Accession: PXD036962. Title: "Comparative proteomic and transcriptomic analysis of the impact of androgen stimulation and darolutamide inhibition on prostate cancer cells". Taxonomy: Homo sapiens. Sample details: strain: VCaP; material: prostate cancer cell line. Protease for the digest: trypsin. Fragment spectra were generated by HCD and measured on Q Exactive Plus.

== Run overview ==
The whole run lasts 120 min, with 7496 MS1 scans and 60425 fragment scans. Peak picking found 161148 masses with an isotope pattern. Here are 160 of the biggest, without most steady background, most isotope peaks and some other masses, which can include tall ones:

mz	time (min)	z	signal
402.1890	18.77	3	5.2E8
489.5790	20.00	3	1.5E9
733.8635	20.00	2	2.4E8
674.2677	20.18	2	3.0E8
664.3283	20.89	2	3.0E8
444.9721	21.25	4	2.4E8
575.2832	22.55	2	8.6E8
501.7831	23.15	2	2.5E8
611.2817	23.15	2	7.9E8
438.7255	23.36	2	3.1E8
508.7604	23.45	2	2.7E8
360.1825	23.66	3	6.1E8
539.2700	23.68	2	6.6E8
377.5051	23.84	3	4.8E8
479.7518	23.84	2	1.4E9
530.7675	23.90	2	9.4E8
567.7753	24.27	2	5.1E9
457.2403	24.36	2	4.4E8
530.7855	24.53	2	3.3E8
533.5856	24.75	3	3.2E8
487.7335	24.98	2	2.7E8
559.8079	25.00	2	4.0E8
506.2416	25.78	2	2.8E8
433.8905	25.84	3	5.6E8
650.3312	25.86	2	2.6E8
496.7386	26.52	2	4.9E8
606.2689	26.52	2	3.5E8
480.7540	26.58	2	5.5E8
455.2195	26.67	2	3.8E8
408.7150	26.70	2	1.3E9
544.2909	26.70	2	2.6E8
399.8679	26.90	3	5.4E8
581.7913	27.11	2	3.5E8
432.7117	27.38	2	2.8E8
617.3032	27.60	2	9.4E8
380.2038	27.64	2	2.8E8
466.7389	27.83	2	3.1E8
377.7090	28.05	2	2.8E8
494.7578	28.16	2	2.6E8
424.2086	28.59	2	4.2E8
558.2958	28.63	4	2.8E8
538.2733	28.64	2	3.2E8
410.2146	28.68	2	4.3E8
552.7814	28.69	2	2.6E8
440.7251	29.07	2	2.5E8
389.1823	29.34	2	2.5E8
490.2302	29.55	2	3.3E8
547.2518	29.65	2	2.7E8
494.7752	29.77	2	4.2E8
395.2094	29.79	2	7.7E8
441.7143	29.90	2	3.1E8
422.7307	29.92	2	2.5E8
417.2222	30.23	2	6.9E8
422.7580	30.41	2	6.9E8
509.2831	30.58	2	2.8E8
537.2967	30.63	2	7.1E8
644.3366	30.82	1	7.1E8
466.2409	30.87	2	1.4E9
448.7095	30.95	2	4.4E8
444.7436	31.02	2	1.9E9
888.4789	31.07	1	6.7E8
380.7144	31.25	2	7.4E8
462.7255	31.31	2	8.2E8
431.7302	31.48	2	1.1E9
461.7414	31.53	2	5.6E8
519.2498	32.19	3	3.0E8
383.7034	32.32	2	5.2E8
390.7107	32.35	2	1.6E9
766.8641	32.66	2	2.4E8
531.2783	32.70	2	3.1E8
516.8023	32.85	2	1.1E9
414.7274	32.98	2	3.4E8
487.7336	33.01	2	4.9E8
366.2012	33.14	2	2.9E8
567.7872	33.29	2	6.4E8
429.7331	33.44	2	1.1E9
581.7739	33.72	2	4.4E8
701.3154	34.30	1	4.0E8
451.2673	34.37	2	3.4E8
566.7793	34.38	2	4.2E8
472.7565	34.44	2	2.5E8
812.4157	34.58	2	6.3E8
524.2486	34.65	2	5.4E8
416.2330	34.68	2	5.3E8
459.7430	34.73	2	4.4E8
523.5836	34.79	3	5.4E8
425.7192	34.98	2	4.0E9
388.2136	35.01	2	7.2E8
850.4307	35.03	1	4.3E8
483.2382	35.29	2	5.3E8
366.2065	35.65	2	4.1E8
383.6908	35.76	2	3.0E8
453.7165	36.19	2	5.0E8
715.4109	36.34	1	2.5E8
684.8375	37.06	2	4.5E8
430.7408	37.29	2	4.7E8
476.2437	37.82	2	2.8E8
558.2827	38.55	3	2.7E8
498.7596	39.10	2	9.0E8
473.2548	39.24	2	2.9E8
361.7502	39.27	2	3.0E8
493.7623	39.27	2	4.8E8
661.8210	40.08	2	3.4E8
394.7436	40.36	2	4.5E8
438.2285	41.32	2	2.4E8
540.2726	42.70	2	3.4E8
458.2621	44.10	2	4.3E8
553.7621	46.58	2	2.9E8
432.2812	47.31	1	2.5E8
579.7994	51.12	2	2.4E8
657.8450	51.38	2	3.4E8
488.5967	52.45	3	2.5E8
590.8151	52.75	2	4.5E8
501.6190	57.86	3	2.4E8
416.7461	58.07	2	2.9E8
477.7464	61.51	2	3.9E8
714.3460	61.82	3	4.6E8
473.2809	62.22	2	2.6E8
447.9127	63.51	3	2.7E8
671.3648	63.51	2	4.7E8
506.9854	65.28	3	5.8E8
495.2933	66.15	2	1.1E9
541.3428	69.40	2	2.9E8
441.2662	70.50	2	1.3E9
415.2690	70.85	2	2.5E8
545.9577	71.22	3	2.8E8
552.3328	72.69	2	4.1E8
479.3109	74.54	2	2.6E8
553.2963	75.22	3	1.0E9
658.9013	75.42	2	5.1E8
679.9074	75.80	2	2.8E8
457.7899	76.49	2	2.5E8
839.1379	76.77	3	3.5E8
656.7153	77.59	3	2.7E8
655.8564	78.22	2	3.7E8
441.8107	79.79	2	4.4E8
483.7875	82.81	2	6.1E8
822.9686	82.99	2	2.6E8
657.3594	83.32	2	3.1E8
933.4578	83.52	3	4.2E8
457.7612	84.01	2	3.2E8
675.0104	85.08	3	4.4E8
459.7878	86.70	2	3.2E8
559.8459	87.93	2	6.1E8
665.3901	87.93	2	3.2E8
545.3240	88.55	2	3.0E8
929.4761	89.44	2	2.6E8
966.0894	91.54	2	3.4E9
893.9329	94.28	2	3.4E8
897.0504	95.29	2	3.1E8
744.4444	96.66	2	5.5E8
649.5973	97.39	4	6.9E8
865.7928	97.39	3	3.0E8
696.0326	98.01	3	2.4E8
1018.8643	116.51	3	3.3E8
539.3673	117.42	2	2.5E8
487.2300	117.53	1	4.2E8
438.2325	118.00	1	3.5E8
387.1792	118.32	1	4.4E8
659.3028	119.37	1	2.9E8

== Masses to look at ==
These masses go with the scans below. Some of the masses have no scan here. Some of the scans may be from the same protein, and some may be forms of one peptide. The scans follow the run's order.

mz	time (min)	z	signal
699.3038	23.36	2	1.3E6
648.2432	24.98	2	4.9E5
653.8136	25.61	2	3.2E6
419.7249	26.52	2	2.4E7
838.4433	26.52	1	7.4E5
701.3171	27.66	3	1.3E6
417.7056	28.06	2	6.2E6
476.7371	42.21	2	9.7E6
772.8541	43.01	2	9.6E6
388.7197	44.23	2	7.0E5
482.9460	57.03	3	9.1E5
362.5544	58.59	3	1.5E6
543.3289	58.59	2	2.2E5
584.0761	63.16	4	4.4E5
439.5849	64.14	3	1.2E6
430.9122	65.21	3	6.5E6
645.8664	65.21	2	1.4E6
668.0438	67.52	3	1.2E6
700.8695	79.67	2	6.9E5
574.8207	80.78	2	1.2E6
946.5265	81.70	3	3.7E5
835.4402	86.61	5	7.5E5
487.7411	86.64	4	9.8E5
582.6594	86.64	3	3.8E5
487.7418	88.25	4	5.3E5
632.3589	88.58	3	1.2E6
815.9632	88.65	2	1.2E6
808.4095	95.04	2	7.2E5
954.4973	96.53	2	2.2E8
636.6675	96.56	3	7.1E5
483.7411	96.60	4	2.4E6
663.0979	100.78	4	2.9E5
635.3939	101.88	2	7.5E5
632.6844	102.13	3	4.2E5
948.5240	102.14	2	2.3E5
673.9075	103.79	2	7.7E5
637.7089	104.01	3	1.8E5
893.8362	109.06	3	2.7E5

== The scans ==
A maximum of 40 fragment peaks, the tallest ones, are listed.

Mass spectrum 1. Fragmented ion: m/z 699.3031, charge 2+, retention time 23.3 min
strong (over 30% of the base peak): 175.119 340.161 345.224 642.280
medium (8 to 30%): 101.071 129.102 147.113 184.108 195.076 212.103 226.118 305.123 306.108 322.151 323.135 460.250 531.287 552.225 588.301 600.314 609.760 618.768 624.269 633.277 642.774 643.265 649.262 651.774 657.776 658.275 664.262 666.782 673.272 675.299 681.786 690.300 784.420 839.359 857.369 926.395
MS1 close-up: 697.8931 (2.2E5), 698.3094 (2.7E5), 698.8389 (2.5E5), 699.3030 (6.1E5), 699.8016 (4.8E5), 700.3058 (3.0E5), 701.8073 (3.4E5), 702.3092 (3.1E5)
Hits: unknown

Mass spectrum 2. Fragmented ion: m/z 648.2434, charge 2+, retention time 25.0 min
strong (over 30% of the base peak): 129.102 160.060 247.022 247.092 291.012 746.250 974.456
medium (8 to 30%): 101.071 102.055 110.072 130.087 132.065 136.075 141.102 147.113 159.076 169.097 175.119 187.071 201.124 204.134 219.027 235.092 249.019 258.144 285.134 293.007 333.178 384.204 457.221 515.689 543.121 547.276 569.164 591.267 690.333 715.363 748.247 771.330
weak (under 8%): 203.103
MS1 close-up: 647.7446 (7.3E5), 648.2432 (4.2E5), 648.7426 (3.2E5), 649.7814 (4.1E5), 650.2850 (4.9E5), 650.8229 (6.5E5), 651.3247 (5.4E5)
Hits: not identified

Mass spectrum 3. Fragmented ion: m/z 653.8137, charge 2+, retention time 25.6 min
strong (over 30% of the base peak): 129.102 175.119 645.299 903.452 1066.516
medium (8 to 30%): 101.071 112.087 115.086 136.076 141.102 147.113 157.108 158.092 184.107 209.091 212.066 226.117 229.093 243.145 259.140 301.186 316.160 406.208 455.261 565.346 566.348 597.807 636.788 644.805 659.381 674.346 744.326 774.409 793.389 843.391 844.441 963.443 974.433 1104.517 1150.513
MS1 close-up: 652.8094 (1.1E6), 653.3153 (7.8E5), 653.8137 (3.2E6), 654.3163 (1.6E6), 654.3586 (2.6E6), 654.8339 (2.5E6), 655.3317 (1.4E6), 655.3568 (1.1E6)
Hits:
1. RNNEETVMSAR (prob. 0.99)
From: Nuclear speckle splicing regulatory protein 1 (NSRP1, Q9H0G5)
Fragment annotation:
112.087,immonium R-NH3
157.108,y(1)-H2O
158.092,y(1)-NH3
175.119,y(1)
316.160,y(3)-NH3
644.805,prec-H2O^2
645.299,prec-NH3^2
744.326,b(6)
793.389,y(7)
843.391,b(7)
974.433,b(8)
1150.513,y(10)

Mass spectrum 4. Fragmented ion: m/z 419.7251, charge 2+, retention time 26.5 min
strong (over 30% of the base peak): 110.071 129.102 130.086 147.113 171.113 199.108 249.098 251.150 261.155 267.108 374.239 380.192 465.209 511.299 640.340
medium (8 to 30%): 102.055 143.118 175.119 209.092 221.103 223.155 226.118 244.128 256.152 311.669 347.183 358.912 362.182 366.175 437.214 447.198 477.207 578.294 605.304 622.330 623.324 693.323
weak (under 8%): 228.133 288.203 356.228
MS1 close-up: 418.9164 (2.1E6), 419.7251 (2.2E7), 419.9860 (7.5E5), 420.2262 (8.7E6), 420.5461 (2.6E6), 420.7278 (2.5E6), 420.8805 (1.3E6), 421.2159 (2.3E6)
Hits:
1. [Formyl]-AVEHINK (prob. 0.85)
2. something unlisted (prob. 0.15)
From: Alpha-enolase (ENO1, P06733)
Fragment annotation:
102.055,immonium E
110.071,immonium H
129.102,y(1)-H2O
130.086,y(1)-NH3
147.113,y(1)
171.113,a(2)
199.108,b(2)
223.155,int. HI-CO
228.133,int. IN
244.128,y(2)-NH3
249.098,int. EH-H2O
251.150,int. HI
256.152,y(4)^2
261.155,y(2)
267.108,int. EH
311.669,y(5)-H2O^2
356.228,y(3)-H2O
362.182,int. EHI-H2O
366.175,int. VEH
374.239,y(3)
380.192,int. EHI
437.214,a(4)
447.198,b(4)-H2O
465.209,b(4)
511.299,y(4)
578.294,b(5)
622.330,y(5)-H2O
640.340,y(5)

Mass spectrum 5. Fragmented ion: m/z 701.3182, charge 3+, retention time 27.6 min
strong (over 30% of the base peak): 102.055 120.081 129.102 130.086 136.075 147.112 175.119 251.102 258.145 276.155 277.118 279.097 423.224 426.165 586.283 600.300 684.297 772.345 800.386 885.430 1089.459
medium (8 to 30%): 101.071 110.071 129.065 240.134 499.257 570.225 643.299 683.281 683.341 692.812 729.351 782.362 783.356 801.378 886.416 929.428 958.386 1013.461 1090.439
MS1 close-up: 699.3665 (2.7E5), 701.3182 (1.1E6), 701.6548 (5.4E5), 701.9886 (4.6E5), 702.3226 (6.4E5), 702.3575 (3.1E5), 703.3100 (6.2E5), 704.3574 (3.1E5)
Hits:
1. KQEEGAEIQC[Carbamidomethyl]EAETGGTHK (prob. 0.99)
From: Transcription termination factor 2 (TTF2, Q9UNY4)
Fragment annotation:
101.071,immonium Q
102.055,immonium E
110.071,immonium H
120.081,b(2)-H2O^2
129.102,y(1)-H2O
130.086,y(1)-NH3
147.112,y(1)
240.134,b(2)-NH3
499.257,y(5)
600.300,y(6)
643.299,b(6)
729.351,y(7)
772.345,b(7)
783.356,y(8)-NH3
800.386,y(8)
885.430,b(8)
929.428,y(9)
1089.459,y(10)

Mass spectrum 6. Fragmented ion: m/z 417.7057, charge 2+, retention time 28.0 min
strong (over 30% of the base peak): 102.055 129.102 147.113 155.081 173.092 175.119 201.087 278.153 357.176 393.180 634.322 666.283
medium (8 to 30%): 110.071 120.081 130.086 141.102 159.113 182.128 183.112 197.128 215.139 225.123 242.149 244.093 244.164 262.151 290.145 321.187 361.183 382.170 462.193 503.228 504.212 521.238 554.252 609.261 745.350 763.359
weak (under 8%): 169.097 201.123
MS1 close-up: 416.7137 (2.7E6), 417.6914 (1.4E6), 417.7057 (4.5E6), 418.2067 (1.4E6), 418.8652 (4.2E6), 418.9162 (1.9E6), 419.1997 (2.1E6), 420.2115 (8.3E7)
Hits:
1. AEIQDMK (prob. 0.99)
From: Guided entry of tail-anchored proteins factor 1 (GET1, O00258)
Fragment annotation:
102.055,immonium E
129.102,y(1)-H2O
130.086,y(1)-NH3
147.113,y(1)
173.092,a(2)
201.087,b(2)
242.149,int. IQ
244.093,int. QD
278.153,y(2)
357.176,int. IQD
393.180,y(3)
503.228,y(4)-H2O
504.212,y(4)-NH3
521.238,y(4)
634.322,y(5)
745.350,y(6)-H2O
763.359,y(6)

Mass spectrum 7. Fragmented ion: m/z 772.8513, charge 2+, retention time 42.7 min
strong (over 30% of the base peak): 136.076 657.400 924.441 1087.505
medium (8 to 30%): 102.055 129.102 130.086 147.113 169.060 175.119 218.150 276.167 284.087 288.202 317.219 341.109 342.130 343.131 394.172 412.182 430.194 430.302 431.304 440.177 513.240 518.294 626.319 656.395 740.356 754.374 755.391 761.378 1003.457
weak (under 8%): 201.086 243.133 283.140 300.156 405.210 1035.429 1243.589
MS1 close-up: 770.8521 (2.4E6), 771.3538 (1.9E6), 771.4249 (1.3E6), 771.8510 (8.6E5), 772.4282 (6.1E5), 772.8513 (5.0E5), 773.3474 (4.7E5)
Hits:
1. EGDGVYYNELETR (prob. 0.99)
From: RNA polymerase II-associated factor 1 homolog (PAF1, Q8N7H5)
Fragment annotation:
102.055,a(1)
136.076,immonium Y
169.060,b(2)-H2O
175.119,y(1)
243.133,int. EL
276.167,y(2)
284.087,b(3)-H2O
341.109,b(4)-H2O
405.210,y(3)
440.177,b(5)-H2O
518.294,y(4)
761.378,y(6)
924.441,y(7)
1087.505,y(8)
1243.589,y(10)

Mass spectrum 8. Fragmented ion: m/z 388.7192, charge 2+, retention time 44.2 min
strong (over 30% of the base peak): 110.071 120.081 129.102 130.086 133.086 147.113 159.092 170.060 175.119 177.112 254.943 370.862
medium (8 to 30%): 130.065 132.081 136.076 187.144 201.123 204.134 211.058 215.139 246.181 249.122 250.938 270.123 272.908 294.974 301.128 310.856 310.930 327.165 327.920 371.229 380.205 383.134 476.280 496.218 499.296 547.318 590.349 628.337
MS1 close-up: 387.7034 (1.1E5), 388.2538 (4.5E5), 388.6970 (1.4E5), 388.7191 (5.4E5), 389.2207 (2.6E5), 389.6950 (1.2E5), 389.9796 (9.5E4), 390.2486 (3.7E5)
Hits:
1. WGSSIVK (prob. 0.75)
2. WGSSLVK (prob. 0.15)
These differ only by I and L, which have the same mass.
From: DENN domain-containing protein 4C (DENND4C, Q5VZ89) (or a close relative)
Fragment annotation for the leading candidate:
129.102,y(1)-H2O
130.086,y(1)-NH3
147.113,y(1)
159.092,immonium W
215.139,y(4)-NH3^2
246.181,y(2)
380.205,prec-NH3^2
590.349,y(6)

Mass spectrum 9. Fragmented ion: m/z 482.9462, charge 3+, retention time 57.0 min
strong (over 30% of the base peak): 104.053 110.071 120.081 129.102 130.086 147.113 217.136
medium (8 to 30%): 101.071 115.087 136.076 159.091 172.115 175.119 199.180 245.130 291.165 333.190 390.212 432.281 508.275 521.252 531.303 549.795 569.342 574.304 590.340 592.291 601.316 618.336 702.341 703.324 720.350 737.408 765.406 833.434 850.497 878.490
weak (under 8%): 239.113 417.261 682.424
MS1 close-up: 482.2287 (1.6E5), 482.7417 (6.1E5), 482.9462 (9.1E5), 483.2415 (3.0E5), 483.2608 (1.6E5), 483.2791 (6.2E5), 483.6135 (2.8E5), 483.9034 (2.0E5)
Hits:
1. RIFNSFLHTALK (prob. 0.99)
From: Probable E3 ubiquitin-protein ligase HERC4 (HERC4, Q5GLZ8)
Fragment annotation:
110.071,immonium H
120.081,immonium F
129.102,y(1)-H2O
130.086,y(1)-NH3
147.113,y(1)
239.113,int. HT
417.261,b(3)
432.281,y(4)
508.275,b(8)^2
531.303,b(4)
549.795,b(9)-H2O^2
569.342,y(5)
590.340,a(5)
601.316,b(5)-NH3
618.336,b(5)
682.424,y(6)
737.408,a(6)
765.406,b(6)
850.497,a(7)
878.490,b(7)

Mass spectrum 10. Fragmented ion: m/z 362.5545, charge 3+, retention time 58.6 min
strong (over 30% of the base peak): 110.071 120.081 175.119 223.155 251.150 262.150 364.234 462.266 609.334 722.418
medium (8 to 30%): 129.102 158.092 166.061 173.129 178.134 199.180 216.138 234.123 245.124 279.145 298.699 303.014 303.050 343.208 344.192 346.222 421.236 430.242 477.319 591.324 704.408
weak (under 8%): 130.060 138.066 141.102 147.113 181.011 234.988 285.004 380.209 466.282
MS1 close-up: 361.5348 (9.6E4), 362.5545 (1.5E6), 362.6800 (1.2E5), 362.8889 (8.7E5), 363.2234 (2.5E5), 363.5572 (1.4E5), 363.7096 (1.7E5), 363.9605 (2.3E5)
Hits:
1. LIHIFTVSR (prob. 0.99)
From: Transient receptor potential cation channel subfamily M member 8 (TRPM8, Q7Z2W7)
Fragment annotation:
110.071,immonium H
120.081,immonium F
158.092,y(1)-NH3
175.119,y(1)
199.180,a(2)
223.155,int. IH-CO
245.124,y(2)-NH3
251.150,int. IH
262.150,y(2)
343.208,y(3)-H2O
344.192,y(3)-NH3
346.222,b(3)-H2O
364.234,b(3)
421.236,y(7)-H2O^2
430.242,y(7)^2
462.266,y(4)
477.319,b(4)
591.324,y(5)-H2O
609.334,y(5)
704.408,y(6)-H2O
722.418,y(6)

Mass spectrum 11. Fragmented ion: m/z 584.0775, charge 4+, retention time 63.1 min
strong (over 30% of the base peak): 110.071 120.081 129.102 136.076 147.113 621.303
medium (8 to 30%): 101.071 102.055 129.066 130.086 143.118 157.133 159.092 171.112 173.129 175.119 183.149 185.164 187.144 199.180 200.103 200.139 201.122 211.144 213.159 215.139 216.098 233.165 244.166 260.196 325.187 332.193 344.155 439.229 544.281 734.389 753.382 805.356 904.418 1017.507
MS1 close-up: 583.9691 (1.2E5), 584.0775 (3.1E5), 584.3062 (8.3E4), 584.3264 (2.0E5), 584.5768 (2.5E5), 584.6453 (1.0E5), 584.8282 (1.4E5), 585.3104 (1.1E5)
Hits:
1. QSIQHNNVLKPINLLSQQMK (prob. 0.60)
2. something unlisted (prob. 0.40)
From: DENN domain-containing protein 4C (DENND4C, Q5VZ89), if the peptide is right
Fragment annotation:
101.071,a(1)
110.071,immonium H
129.102,y(1)-H2O
130.086,y(1)-NH3
147.113,y(1)
216.098,b(2)
325.187,int. PIN
344.155,int. SQQ
439.229,b(4)-H2O
621.303,y(5)
734.389,y(6)
805.356,b(7)-NH3
904.418,b(8)-NH3
1017.507,b(9)-NH3

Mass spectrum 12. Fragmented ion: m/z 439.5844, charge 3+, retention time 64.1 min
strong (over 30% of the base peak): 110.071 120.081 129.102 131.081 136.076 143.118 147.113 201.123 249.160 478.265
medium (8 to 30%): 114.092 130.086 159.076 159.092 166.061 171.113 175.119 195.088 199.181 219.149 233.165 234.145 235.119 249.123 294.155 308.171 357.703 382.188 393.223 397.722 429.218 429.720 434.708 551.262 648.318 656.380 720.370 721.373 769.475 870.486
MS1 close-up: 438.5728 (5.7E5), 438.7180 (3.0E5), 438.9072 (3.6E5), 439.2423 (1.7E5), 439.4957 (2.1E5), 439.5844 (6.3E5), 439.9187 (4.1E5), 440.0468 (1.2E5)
Hits:
1. AVYIGVHVPFSK (prob. 0.99)
From: Sodium bicarbonate cotransporter 3 (SLC4A7, Q9Y6M7)
Fragment annotation:
110.071,immonium H
120.081,immonium F
129.102,y(1)-H2O
130.086,y(1)-NH3
136.076,immonium Y
143.118,a(2)
147.113,y(1)
171.113,b(2)
234.145,y(2)
294.155,int. GVH
357.703,y(6)^2
393.223,int. GVHV
478.265,y(4)
870.486,y(8)

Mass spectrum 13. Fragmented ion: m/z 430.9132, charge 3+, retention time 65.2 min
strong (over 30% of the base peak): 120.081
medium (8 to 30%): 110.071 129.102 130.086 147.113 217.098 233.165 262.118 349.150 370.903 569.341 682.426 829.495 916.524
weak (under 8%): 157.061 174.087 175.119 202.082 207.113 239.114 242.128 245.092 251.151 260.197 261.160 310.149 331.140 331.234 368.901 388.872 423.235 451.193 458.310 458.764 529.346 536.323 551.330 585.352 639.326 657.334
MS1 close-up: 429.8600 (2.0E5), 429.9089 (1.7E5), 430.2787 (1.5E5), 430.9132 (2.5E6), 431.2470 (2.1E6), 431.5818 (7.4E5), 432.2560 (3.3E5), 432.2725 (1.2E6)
Against scan 9, the neutral mass is about 156.10 Da lighter. Recurring here: scan 9's y(1), y(5) and y(6). Shifted by that mass: scan 9's b(3) to 261.160 (b(2) here).
Hits:
1. IFNSFLHTALK (prob. 0.99)
From: Probable E3 ubiquitin-protein ligase HERC4 (HERC4, Q5GLZ8)
Fragment annotation:
110.071,immonium H
120.081,immonium F
129.102,y(1)-H2O
130.086,y(1)-NH3
147.113,y(1)
174.087,int. NS-CO
202.082,int. NS
233.165,a(2)
239.114,int. HT
251.151,int. LH
260.197,y(2)
261.160,b(2)
262.118,int. FN
310.149,int. HTA
331.140,int. FNS-H2O
331.234,y(3)
349.150,int. FNS
423.235,int. LHTA
458.764,y(8)^2
551.330,y(5)-H2O
569.341,y(5)
682.426,y(6)
829.495,y(7)
916.524,y(8)

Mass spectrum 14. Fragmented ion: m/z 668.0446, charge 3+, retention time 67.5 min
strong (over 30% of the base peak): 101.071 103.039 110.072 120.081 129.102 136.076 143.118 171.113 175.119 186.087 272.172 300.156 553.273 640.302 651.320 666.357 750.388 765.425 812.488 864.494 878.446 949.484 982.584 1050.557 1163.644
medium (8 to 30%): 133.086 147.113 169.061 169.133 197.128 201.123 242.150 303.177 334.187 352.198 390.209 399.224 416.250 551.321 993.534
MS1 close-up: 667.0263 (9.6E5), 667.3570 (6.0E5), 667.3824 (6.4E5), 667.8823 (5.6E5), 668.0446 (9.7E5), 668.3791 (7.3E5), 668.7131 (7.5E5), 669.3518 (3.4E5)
Hits:
1. LKQEISLLQAQVSNFQR (prob. 0.90)
From: Endosome-associated-trafficking regulator 1 (ENTR1, Q96C92)
Fragment annotation:
101.071,immonium Q
120.081,immonium F
175.119,y(1)
303.177,y(2)
651.320,y(5)
750.388,y(6)
812.488,b(7)
878.446,y(7)
949.484,y(8)

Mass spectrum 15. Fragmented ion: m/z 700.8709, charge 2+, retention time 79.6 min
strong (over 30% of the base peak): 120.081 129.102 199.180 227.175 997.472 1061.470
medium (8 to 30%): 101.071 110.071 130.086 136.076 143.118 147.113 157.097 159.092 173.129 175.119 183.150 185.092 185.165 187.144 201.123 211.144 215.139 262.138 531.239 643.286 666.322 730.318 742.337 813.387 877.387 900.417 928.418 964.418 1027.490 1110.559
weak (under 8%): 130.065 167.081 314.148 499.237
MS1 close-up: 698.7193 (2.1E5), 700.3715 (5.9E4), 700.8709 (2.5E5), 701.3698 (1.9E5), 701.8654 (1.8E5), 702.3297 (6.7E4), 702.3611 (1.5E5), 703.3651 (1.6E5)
Hits:
1. ILLPSFSSFM[Oxidation]SR (prob. 0.99)
From: Guided entry of tail-anchored proteins factor 1 (GET1, O00258)
Fragment annotation:
120.081,immonium F
157.097,int. PS-CO
167.081,int. PS-H2O
175.119,y(1)
183.150,int. LP-CO
185.092,int. PS
199.180,a(2)
211.144,int. LP
227.175,b(2)
499.237,y(9)-CH4SO^2
531.239,y(9)^2
643.286,y(5)
666.322,y(6)-CH4SO
730.318,y(6)
813.387,y(7)-CH4SO
877.387,y(7)
900.417,y(8)-CH4SO
964.418,y(8)
997.472,y(9)-CH4SO
1061.470,y(9)
1110.559,y(10)-CH4SO

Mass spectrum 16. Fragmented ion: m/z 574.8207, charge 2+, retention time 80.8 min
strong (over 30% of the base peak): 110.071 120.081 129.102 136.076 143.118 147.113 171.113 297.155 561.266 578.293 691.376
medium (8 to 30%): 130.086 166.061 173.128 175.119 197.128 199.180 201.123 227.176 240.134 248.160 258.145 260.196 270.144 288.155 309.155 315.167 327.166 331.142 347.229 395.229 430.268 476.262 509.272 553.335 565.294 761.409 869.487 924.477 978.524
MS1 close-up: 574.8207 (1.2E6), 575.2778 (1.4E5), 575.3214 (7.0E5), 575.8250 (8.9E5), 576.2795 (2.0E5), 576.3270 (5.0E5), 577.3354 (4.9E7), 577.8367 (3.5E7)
Hits:
1. GLSSLQPPPPR (prob. 0.45)
2. KDTNKQSSIK (prob. 0.05)
3. something unlisted (prob. 0.50)
Another sequence also explains some of the peaks.
From: Cytosolic carboxypeptidase 2 (AGBL2, Q5U5Z8), if the peptide is right
Fragment annotation for the leading candidate:
143.118,a(2)
171.113,b(2)
175.119,y(1)
240.134,b(3)-H2O
258.145,b(3)
270.144,int. LSS-H2O
288.155,int. LSS
327.166,b(4)-H2O
978.524,y(9)

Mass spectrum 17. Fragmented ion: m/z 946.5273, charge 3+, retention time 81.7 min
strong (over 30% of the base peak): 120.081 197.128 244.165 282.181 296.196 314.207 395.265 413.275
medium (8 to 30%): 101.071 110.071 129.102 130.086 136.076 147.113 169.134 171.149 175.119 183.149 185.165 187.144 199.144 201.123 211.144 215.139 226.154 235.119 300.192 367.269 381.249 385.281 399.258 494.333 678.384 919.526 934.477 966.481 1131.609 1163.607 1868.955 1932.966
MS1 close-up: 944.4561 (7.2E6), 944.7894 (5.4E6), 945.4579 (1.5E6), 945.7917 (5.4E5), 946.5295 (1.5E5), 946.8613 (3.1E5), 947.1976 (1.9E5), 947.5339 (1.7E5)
Hits:
1. LTVVVPLAIPHM[Oxidation]TSENTVLQGYTIPK (prob. 0.90)
From: Cytochrome P450 2U1 (CYP2U1, Q7Z449)
Fragment annotation:
101.071,immonium Q
110.071,immonium H
129.102,y(1)-H2O
130.086,y(1)-NH3
136.076,immonium Y
147.113,y(1)
171.149,int. VV-CO
183.149,int. PL-CO
187.144,a(2)
197.128,b(2)-H2O
199.144,int. VV
201.123,int. TV
211.144,int. PL
215.139,b(2)
226.154,y(2)-H2O
235.119,int. PH
244.165,y(2)
282.181,int. PLA
296.196,b(3)-H2O
300.192,int. TVV
314.207,b(3)
381.249,int. VPLA
385.281,a(4)
395.265,b(4)-H2O
399.258,int. TVVV
413.275,b(4)
494.333,b(5)-H2O
678.384,y(6)
919.526,y(8)
934.477,y(17)-CH4SO^2
966.481,y(17)^2
1131.609,y(21)-CH4SO^2
1163.607,y(21)^2

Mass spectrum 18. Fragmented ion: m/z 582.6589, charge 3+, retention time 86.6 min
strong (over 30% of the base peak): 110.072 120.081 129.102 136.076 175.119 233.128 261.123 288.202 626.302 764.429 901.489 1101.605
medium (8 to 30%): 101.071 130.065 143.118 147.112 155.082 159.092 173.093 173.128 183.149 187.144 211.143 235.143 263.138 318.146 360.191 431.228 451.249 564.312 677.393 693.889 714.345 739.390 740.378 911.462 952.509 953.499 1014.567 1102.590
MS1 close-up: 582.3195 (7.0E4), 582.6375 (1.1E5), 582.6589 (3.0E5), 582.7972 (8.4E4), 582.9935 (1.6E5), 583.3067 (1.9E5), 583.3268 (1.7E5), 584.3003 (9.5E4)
Hits:
1. PYVATLSLHSLFELR (prob. 0.99)
From: Sodium bicarbonate cotransporter 3 (SLC4A7, Q9Y6M7) (or a close relative)
Fragment annotation:
110.072,immonium H
120.081,immonium F
136.076,immonium Y
155.082,int. AT-H2O
173.093,int. AT
175.119,y(1)
233.128,a(2)
235.143,int. YV-CO
261.123,b(2)
263.138,int. YV
288.202,y(2)
360.191,b(3)
431.228,b(4)
451.249,y(7)^2
564.312,y(4)
677.393,y(5)
693.889,y(12)^2
764.429,y(6)
901.489,y(7)
1014.567,y(8)
1101.605,y(9)

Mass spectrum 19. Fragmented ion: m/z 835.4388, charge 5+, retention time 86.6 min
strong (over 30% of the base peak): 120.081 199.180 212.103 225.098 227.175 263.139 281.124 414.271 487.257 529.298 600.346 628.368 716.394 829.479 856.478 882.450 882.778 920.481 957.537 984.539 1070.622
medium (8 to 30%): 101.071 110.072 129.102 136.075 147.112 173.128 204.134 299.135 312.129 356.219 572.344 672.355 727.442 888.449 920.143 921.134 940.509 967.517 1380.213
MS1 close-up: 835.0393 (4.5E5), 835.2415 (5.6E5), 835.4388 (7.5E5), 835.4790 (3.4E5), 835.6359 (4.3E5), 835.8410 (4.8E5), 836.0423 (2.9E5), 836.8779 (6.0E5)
Hits:
1. SHSVGGPLQNIDFTQRPFHGISTVSLPNSLQEVVDPLGK selected as M+2 (prob. 0.60)
2. SHSVGGPLQN[Deamidated]IDFTQRPFHGISTVSLPNSLQEVVDPLGK selected as M+1 (prob. 0.10)
3. SHSVGGPLQNIDFTQRPFHGISTVSLPN[Deamidated]SLQEVVDPLGK selected as M+1 (prob. 0.10)
4. something unlisted (prob. 0.20)
A deamidated peptide is hard to tell from a heavier isotope of the unmodified one.
From: DENN domain-containing protein 4C (DENND4C, Q5VZ89)
Fragment annotation for the leading candidate:
101.071,immonium Q
110.072,immonium H
120.081,immonium F
129.102,y(1)-H2O
147.112,y(1)
204.134,y(2)
212.103,int. GGP
225.098,b(2)
281.124,int. PNS-H2O
299.135,int. PNS
312.129,b(3)
414.271,y(4)
529.298,y(5)
628.368,y(6)
727.442,y(7)
856.478,y(8)
888.449,b(25)^3
940.509,y(26)^3
967.517,y(9)-NH3
984.539,y(9)
1380.213,b(26)-NH3^2

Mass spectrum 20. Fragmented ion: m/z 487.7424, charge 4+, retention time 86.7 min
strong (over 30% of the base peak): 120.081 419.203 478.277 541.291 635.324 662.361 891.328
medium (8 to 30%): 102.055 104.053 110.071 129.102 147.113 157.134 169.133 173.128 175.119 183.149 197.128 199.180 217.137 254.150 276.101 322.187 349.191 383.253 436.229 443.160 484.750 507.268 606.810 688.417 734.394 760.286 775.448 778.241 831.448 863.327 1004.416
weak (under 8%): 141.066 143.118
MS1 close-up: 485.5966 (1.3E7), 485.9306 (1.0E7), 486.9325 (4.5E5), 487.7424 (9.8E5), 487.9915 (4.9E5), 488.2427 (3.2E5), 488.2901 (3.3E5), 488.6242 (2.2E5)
Hits:
1. LAM[Oxidation]QEFMILPVGAANFR with an aluminium ion in place of three protons (+23.958 Da); the site is not settled (prob. 0.80)
2. LAMQEFM[Oxidation]ILPVGAANFR plus an aluminium ion in place of three protons (+23.958 Da), site not determined (prob. 0.10)
The doubt is over which residue is modified.
From: Alpha-enolase (ENO1, P06733)
Fragment annotation for the leading candidate:
104.053,immonium M
120.081,immonium F
157.134,a(2)
169.133,int. PV-CO
175.119,y(1)
197.128,int. PV
254.150,int. PVG
276.101,int. M[Oxidation]Q
322.187,y(2)
419.203,y(3)-NH3
436.229,y(3)
507.268,y(4)
635.324,y(6)
734.394,y(7)
760.286,b(6)
831.448,y(8)
891.328,b(7)
1004.416,b(8)

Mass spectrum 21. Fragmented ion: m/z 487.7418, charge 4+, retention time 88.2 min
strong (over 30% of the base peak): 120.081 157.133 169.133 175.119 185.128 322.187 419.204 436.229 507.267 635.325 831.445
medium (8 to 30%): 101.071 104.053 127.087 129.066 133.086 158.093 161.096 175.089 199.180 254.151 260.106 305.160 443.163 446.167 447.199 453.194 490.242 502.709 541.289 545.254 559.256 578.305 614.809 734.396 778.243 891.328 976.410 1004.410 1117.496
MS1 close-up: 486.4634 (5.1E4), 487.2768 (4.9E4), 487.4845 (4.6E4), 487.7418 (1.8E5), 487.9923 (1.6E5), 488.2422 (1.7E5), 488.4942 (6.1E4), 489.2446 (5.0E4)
Hits:
1. LAMQEFM[Oxidation]ILPVGAANFR with an aluminium ion in place of three protons (+23.958 Da); the site is not settled (prob. 0.55)
2. LAM[Oxidation]QEFMILPVGAANFR with an aluminium ion in place of three protons (+23.958 Da); the site is not settled (prob. 0.35)
The doubt is over which residue is modified.
From: Alpha-enolase (ENO1, P06733)
Fragment annotation for the leading candidate:
101.071,immonium Q
104.053,immonium M
120.081,immonium F
129.066,int. GA
157.133,a(2)
158.093,y(1)-NH3
175.119,y(1)
185.128,b(2)
254.151,int. PVG
260.106,int. MQ
305.160,y(2)-NH3
322.187,y(2)
419.204,y(3)-NH3
436.229,y(3)
490.242,y(4)-NH3
507.267,y(4)
578.305,y(5)
635.325,y(6)
734.396,y(7)
831.445,y(8)
891.328,b(7)
1004.410,b(8)
1117.496,b(9)

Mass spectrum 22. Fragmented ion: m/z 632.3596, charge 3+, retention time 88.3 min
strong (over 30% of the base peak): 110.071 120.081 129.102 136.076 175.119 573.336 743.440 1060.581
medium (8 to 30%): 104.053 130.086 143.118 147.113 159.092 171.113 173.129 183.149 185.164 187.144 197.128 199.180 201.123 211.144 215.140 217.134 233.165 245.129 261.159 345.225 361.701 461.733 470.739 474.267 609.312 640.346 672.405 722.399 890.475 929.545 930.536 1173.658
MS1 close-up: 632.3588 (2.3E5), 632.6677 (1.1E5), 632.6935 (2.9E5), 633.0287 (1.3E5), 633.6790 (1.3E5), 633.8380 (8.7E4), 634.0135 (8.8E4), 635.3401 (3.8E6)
Hits:
1. IPFVQHLMSVAVVEAVR (prob. 0.99)
From: Biotin--protein ligase (HLCS, P50747)
Fragment annotation:
104.053,immonium M
110.071,immonium H
120.081,immonium F
143.118,int. VA-CO
171.113,int. VA
175.119,y(1)
183.149,a(2)
211.144,b(2)
217.134,int. PF-CO
245.129,int. PF
345.225,y(3)
361.701,b(6)^2
474.267,y(4)
573.336,y(5)
609.312,int. PFVQH
672.405,y(6)
722.399,b(6)
743.440,y(7)
929.545,y(9)
1060.581,y(10)
1173.658,y(11)

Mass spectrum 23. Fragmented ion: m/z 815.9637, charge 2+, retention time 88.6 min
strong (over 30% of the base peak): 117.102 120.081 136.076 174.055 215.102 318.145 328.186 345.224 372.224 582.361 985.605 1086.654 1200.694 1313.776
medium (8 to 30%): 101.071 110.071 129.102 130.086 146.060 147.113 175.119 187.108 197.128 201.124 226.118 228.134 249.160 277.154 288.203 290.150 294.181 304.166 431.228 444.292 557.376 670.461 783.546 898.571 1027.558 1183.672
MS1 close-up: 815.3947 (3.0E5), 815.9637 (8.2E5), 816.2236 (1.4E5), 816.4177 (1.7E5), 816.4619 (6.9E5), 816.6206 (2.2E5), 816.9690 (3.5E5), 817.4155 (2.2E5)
Hits:
1. VW[Dioxidation]INTSDIILVGLR (prob. 0.90)
From: Eukaryotic translation initiation factor 1A, X-chromosomal (EIF1AX, P47813) (or a close relative)
Fragment annotation:
175.119,y(1)
228.134,int. IN
288.203,y(2)
290.150,a(2)
318.145,b(2)
345.224,y(3)
431.228,b(3)
444.292,y(4)
557.376,y(5)
670.461,y(6)
783.546,y(7)
898.571,y(8)
985.605,y(9)
1086.654,y(10)
1183.672,y(11)-NH3
1200.694,y(11)
1313.776,y(12)

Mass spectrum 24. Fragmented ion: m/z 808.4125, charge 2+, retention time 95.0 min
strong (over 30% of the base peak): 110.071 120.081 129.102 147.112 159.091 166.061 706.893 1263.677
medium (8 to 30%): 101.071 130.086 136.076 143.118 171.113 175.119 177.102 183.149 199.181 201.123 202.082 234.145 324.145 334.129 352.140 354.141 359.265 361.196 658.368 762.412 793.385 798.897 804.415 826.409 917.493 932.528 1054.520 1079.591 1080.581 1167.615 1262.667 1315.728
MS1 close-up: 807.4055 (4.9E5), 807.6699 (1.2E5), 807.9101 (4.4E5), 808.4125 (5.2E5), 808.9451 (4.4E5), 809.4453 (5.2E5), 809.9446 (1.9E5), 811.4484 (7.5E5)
Hits:
1. NSTSFFGLMAAAALSK (prob. 0.90)
From: Solute carrier family 25 member 33 (SLC25A33, Q9BSK2)
Fragment annotation:
120.081,immonium F
129.102,y(1)-H2O
130.086,y(1)-NH3
147.112,y(1)
202.082,b(2)
234.145,y(2)
762.412,y(8)
932.528,y(10)
1079.591,y(11)

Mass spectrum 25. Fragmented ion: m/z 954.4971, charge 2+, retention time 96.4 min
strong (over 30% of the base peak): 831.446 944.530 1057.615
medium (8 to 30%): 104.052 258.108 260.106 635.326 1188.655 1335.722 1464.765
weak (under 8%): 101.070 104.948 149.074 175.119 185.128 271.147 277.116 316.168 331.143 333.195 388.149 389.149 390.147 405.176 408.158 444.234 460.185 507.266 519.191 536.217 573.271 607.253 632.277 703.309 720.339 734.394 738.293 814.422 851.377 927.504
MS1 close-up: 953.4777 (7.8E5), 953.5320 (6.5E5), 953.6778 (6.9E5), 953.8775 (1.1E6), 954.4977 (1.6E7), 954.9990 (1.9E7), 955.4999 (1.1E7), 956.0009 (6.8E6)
Hits:
1. LAMQEFMILPVGAANFR (prob. 0.99)
From: Alpha-enolase (ENO1, P06733)
Fragment annotation:
101.070,immonium Q
104.052,immonium M
175.119,y(1)
185.128,b(2)
258.108,int. QE
260.106,int. MQ
277.116,int. EF
316.168,b(3)
331.143,int. AMQ
389.149,int. MQE
390.147,int. EFM-H2O
405.176,int. QEF
408.158,int. EFM
460.185,int. AMQE
507.266,y(4)
536.217,int. MQEF
573.271,b(5)
635.326,y(6)
703.309,b(6)-NH3
720.339,b(6)
734.394,y(7)
814.422,y(8)-NH3
831.446,y(8)
851.377,b(7)
927.504,y(9)-NH3
944.530,y(9)
1057.615,y(10)
1188.655,y(11)
1335.722,y(12)
1464.765,y(13)

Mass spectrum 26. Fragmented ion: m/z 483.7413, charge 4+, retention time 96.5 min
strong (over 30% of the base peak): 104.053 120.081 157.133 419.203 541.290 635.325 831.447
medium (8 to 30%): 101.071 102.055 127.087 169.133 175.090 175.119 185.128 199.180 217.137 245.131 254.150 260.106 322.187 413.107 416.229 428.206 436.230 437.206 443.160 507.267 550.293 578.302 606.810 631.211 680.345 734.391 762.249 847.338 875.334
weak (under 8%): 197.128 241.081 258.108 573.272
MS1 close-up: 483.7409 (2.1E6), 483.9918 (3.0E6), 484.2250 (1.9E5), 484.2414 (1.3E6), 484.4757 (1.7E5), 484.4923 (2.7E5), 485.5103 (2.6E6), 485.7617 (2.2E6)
Hits: unassigned

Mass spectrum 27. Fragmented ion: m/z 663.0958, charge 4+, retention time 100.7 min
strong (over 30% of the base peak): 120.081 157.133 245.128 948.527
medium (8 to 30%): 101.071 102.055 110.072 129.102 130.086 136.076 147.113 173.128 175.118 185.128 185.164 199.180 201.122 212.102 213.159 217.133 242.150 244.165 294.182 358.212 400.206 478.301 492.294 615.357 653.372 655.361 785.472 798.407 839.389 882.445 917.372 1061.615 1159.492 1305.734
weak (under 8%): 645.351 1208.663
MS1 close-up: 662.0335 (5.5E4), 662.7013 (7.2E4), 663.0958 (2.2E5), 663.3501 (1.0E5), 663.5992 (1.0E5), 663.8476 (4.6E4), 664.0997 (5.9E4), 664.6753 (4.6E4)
Hits:
1. ALGTASHSMSASLEPFLYGLHALFK selected as M+1 (prob. 0.90)
From: Pecanex-like protein 3 (PCNX3, Q9H6A9)
Fragment annotation:
102.055,immonium E
110.072,immonium H
120.081,immonium F
129.102,y(1)-H2O
130.086,y(1)-NH3
136.076,immonium Y
147.113,y(1)
157.133,a(2)
173.128,int. SL-CO
185.128,b(2)
201.122,int. SL
217.133,int. PF-CO
242.150,b(3)
245.128,int. PF
294.182,y(2)
358.212,int. PFL
478.301,y(4)
615.357,y(5)
653.372,y(11)^2
785.472,y(7)
948.527,y(8)
1061.615,y(9)
1305.734,y(11)

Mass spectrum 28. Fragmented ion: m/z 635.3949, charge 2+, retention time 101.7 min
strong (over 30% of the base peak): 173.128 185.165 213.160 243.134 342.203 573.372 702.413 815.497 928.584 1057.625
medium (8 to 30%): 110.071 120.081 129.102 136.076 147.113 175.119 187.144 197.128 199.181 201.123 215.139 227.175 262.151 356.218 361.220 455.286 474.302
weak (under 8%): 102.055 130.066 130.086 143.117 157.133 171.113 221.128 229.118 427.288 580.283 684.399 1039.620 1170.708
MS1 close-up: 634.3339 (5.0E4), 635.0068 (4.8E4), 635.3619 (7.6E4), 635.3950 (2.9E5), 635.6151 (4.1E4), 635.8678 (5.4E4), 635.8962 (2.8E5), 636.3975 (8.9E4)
Hits:
1. VLEILEVLVSR (prob. 0.99)
From: RILP-like protein 1 (RILPL1, Q5EBL4)
Fragment annotation:
102.055,immonium E
175.119,y(1)
185.165,a(2)
199.181,int. IL-CO
201.123,int. EV-CO
213.160,b(2)
215.139,int. LE-CO
227.175,int. IL
229.118,int. EV
243.134,int. LE
262.151,y(2)
342.203,b(3)
356.218,int. LEI
361.220,y(3)
427.288,a(4)
455.286,b(4)
474.302,y(4)
573.372,y(5)
684.399,y(6)-H2O
702.413,y(6)
815.497,y(7)
928.584,y(8)
1039.620,y(9)-H2O
1057.625,y(9)
1170.708,y(10)

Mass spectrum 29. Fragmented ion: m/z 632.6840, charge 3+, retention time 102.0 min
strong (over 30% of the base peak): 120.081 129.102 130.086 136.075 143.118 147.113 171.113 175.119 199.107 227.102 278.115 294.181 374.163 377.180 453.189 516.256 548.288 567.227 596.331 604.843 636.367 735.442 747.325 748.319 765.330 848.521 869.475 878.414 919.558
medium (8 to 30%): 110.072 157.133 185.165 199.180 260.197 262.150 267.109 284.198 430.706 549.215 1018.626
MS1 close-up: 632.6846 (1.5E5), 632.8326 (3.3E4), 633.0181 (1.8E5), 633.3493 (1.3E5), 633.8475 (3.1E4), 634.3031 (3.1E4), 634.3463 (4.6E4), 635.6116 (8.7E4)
Hits:
1. EHWNPTIVALVYNVLK (prob. 0.99)
From: Serine/threonine-protein phosphatase 2A 56 kDa regulatory subunit alpha isoform (PPP2R5A, Q15172)
Fragment annotation:
110.072,immonium H
129.102,y(1)-H2O
130.086,y(1)-NH3
136.075,immonium Y
143.118,int. VA-CO
147.113,y(1)
171.113,int. VA
199.107,int. PT
260.197,y(2)
267.109,b(2)
278.115,int. YN
284.198,int. IVA
374.163,b(6)-H2O^2
377.180,int. VYN
430.706,b(7)-H2O^2
453.189,b(3)
516.256,b(9)-NH3^2
549.215,b(4)-H2O
567.227,b(4)
636.367,y(5)
735.442,y(6)
747.325,b(6)-H2O
765.330,b(6)
848.521,y(7)
878.414,b(7)
919.558,y(8)
1018.626,y(9)

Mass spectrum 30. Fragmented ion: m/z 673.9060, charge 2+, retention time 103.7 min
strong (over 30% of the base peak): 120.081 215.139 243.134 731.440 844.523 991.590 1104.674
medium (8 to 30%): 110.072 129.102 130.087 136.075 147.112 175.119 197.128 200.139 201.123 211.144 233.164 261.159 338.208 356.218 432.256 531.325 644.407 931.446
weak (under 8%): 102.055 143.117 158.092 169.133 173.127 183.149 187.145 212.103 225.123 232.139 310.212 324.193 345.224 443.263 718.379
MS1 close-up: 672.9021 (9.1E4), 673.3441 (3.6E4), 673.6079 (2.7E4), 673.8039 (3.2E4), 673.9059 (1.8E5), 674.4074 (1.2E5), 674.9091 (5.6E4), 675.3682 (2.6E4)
Hits:
1. EILFLSLVSLGR (prob. 0.99)
From: DENN domain-containing protein 4C (DENND4C, Q5VZ89)
Fragment annotation:
102.055,a(1)
120.081,immonium F
158.092,y(1)-NH3
173.127,int. LS-CO
175.119,y(1)
201.123,int. LS
215.139,a(2)
225.123,b(2)-H2O
232.139,y(2)
233.164,int. LF-CO
243.134,b(2)
261.159,int. LF
338.208,b(3)-H2O
345.224,y(3)
356.218,b(3)
432.256,y(4)
531.325,y(5)
644.407,y(6)
731.440,y(7)
844.523,y(8)
991.590,y(9)
1104.674,y(10)

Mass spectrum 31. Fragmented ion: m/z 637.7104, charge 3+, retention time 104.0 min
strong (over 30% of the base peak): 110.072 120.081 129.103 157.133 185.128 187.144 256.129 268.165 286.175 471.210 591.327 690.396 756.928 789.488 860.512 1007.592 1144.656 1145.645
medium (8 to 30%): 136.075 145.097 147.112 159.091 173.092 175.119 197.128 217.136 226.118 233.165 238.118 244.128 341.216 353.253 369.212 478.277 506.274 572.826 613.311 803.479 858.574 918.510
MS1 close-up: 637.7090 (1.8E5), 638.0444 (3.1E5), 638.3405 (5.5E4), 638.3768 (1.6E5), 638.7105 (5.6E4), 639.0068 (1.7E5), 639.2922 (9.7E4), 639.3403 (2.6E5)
Hits:
1. ALTLPSALHFASSLLLTR (prob. 0.90)
From: Pecanex-like protein 3 (PCNX3, Q9H6A9)
Fragment annotation:
110.072,immonium H
120.081,immonium F
157.133,a(2)
175.119,y(1)
185.128,b(2)
238.118,int. PSA-H2O
256.129,int. PSA
268.165,b(3)-H2O
286.175,b(3)
369.212,int. LPSA
506.274,int. PSALH
572.826,y(10)^2
756.928,y(14)^2
789.488,y(7)
860.512,y(8)
1007.592,y(9)

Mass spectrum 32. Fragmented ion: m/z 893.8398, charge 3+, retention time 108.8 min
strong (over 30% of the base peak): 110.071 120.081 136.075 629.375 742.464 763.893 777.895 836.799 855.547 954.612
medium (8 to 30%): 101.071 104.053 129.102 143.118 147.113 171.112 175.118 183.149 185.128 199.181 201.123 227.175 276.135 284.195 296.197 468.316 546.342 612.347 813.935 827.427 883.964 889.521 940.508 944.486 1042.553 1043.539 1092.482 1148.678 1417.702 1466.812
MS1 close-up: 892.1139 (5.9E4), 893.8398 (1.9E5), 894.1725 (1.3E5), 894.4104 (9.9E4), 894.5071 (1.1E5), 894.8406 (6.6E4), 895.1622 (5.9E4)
Hits:
1. GIPPGPTPWPLVGNFGHVLLPPFLR selected as M+1 (prob. 0.90)
From: Cytochrome P450 2U1 (CYP2U1, Q7Z449)
Fragment annotation:
110.071,immonium H
120.081,immonium F
143.118,a(2)
171.112,b(2)
175.118,y(1)
199.181,int. LL-CO
227.175,int. LL
546.342,y(9)^2
612.347,y(5)-NH3
629.375,y(5)
742.464,y(6)
836.799,y(23)^3
855.547,y(7)
954.612,y(8)
1148.678,y(10)
1466.812,y(13)

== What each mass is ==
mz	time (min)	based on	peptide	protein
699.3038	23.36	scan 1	no label	-
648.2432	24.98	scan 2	no label	-
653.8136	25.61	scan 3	RNNEETVMSAR	NSRP1
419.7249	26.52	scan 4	[Formyl]-AVEHINK	ENO1
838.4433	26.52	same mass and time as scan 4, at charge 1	[Formyl]-AVEHINK	ENO1
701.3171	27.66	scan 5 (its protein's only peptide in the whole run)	KQEEGAEIQC[Carbamidomethyl]EAETGGTHK	TTF2 (rests on one peptide)
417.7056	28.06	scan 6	AEIQDMK	GET1
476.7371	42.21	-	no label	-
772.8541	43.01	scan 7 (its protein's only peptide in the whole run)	EGDGVYYNELETR	PAF1 (rests on one peptide)
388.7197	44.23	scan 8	WGSSIVK (I or L uncertain)	DENND4C (or a close relative)
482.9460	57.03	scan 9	RIFNSFLHTALK	HERC4
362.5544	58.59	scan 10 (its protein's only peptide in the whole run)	LIHIFTVSR	TRPM8 (rests on one peptide)
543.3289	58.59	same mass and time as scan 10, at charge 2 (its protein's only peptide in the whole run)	LIHIFTVSR	TRPM8 (rests on one peptide)
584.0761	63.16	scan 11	QSIQHNNVLKPINLLSQQMK (uncertain)	DENND4C, if the peptide is right
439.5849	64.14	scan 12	AVYIGVHVPFSK	SLC4A7
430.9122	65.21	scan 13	IFNSFLHTALK	HERC4
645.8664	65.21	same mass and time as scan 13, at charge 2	IFNSFLHTALK	HERC4
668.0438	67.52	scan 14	LKQEISLLQAQVSNFQR	ENTR1
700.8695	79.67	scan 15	ILLPSFSSFM[Oxidation]SR	GET1
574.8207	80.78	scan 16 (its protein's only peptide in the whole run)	GLSSLQPPPPR (only a guess)	AGBL2, if the peptide is right (rests on one peptide)
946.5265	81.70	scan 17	LTVVVPLAIPHM[Oxidation]TSENTVLQGYTIPK	CYP2U1
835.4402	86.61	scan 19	SHSVGGPLQNIDFTQRPFHGISTVSLPNSLQEVVDPLGK selected as M+2 (uncertain)	DENND4C
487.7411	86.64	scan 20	LAM[Oxidation]QEFMILPVGAANFR with an aluminium ion in place of three protons (+23.958 Da) (unlocalised) (site uncertain)	ENO1
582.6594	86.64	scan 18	PYVATLSLHSLFELR	SLC4A7 (or a close relative)
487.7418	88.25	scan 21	LAMQEFM[Oxidation]ILPVGAANFR plus an aluminium ion in place of three protons (+23.958 Da), site not determined (site uncertain)	ENO1
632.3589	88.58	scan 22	IPFVQHLMSVAVVEAVR	HLCS
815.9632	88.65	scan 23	VW[Dioxidation]INTSDIILVGLR	EIF1AX (or a close relative)
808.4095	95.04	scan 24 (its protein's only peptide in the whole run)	NSTSFFGLMAAAALSK	SLC25A33 (rests on one peptide)
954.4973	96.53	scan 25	LAMQEFMILPVGAANFR	ENO1
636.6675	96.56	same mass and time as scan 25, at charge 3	LAMQEFMILPVGAANFR	ENO1
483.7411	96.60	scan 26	no label	-
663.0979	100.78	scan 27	ALGTASHSMSASLEPFLYGLHALFK selected as M+1	PCNX3
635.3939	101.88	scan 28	VLEILEVLVSR	RILPL1
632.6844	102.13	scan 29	EHWNPTIVALVYNVLK	PPP2R5A
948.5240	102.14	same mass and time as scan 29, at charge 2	EHWNPTIVALVYNVLK	PPP2R5A
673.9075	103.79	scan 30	EILFLSLVSLGR	DENND4C
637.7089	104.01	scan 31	ALTLPSALHFASSLLLTR	PCNX3
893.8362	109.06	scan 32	GIPPGPTPWPLVGNFGHVLLPPFLR selected as M+1	CYP2U1

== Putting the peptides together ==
- Scans 4, 20, 21 and 25: 2 peptides of Alpha-enolase (ENO1, P06733). These scans cover residues 65-71 and 163-179 of its 434 residues.
- Scans 6 and 15: 2 peptides of Guided entry of tail-anchored proteins factor 1 (GET1, O00258). These scans cover residues 26-37 and 51-57 of its 174 residues.
- Scans 8, 19 and 30: 3 peptides of DENN domain-containing protein 4C (DENND4C, Q5VZ89). These scans cover residues 980-986, 1638-1676 and 1848-1859 of its 1909 residues. 1 of the peptides could also come from a close relative. Scan 11 may belong here too.
- Scans 9 and 13: 2 peptides of Probable E3 ubiquitin-protein ligase HERC4 (HERC4, Q5GLZ8). These scans cover residues 584-595 of its 1057 residues.
- Scans 12 and 18: 2 peptides of Sodium bicarbonate cotransporter 3 (SLC4A7, Q9Y6M7). These scans cover residues 42-53 and 152-166 of its 1214 residues. 1 of the peptides could also come from a close relative.
- Scans 17 and 32: 2 peptides of Cytochrome P450 2U1 (CYP2U1, Q7Z449). These scans cover residues 58-82 and 413-438 of its 544 residues.
- Scans 27 and 31: 2 peptides of Pecanex-like protein 3 (PCNX3, Q9H6A9). These scans cover residues 626-643 and 1591-1615 of its 2034 residues.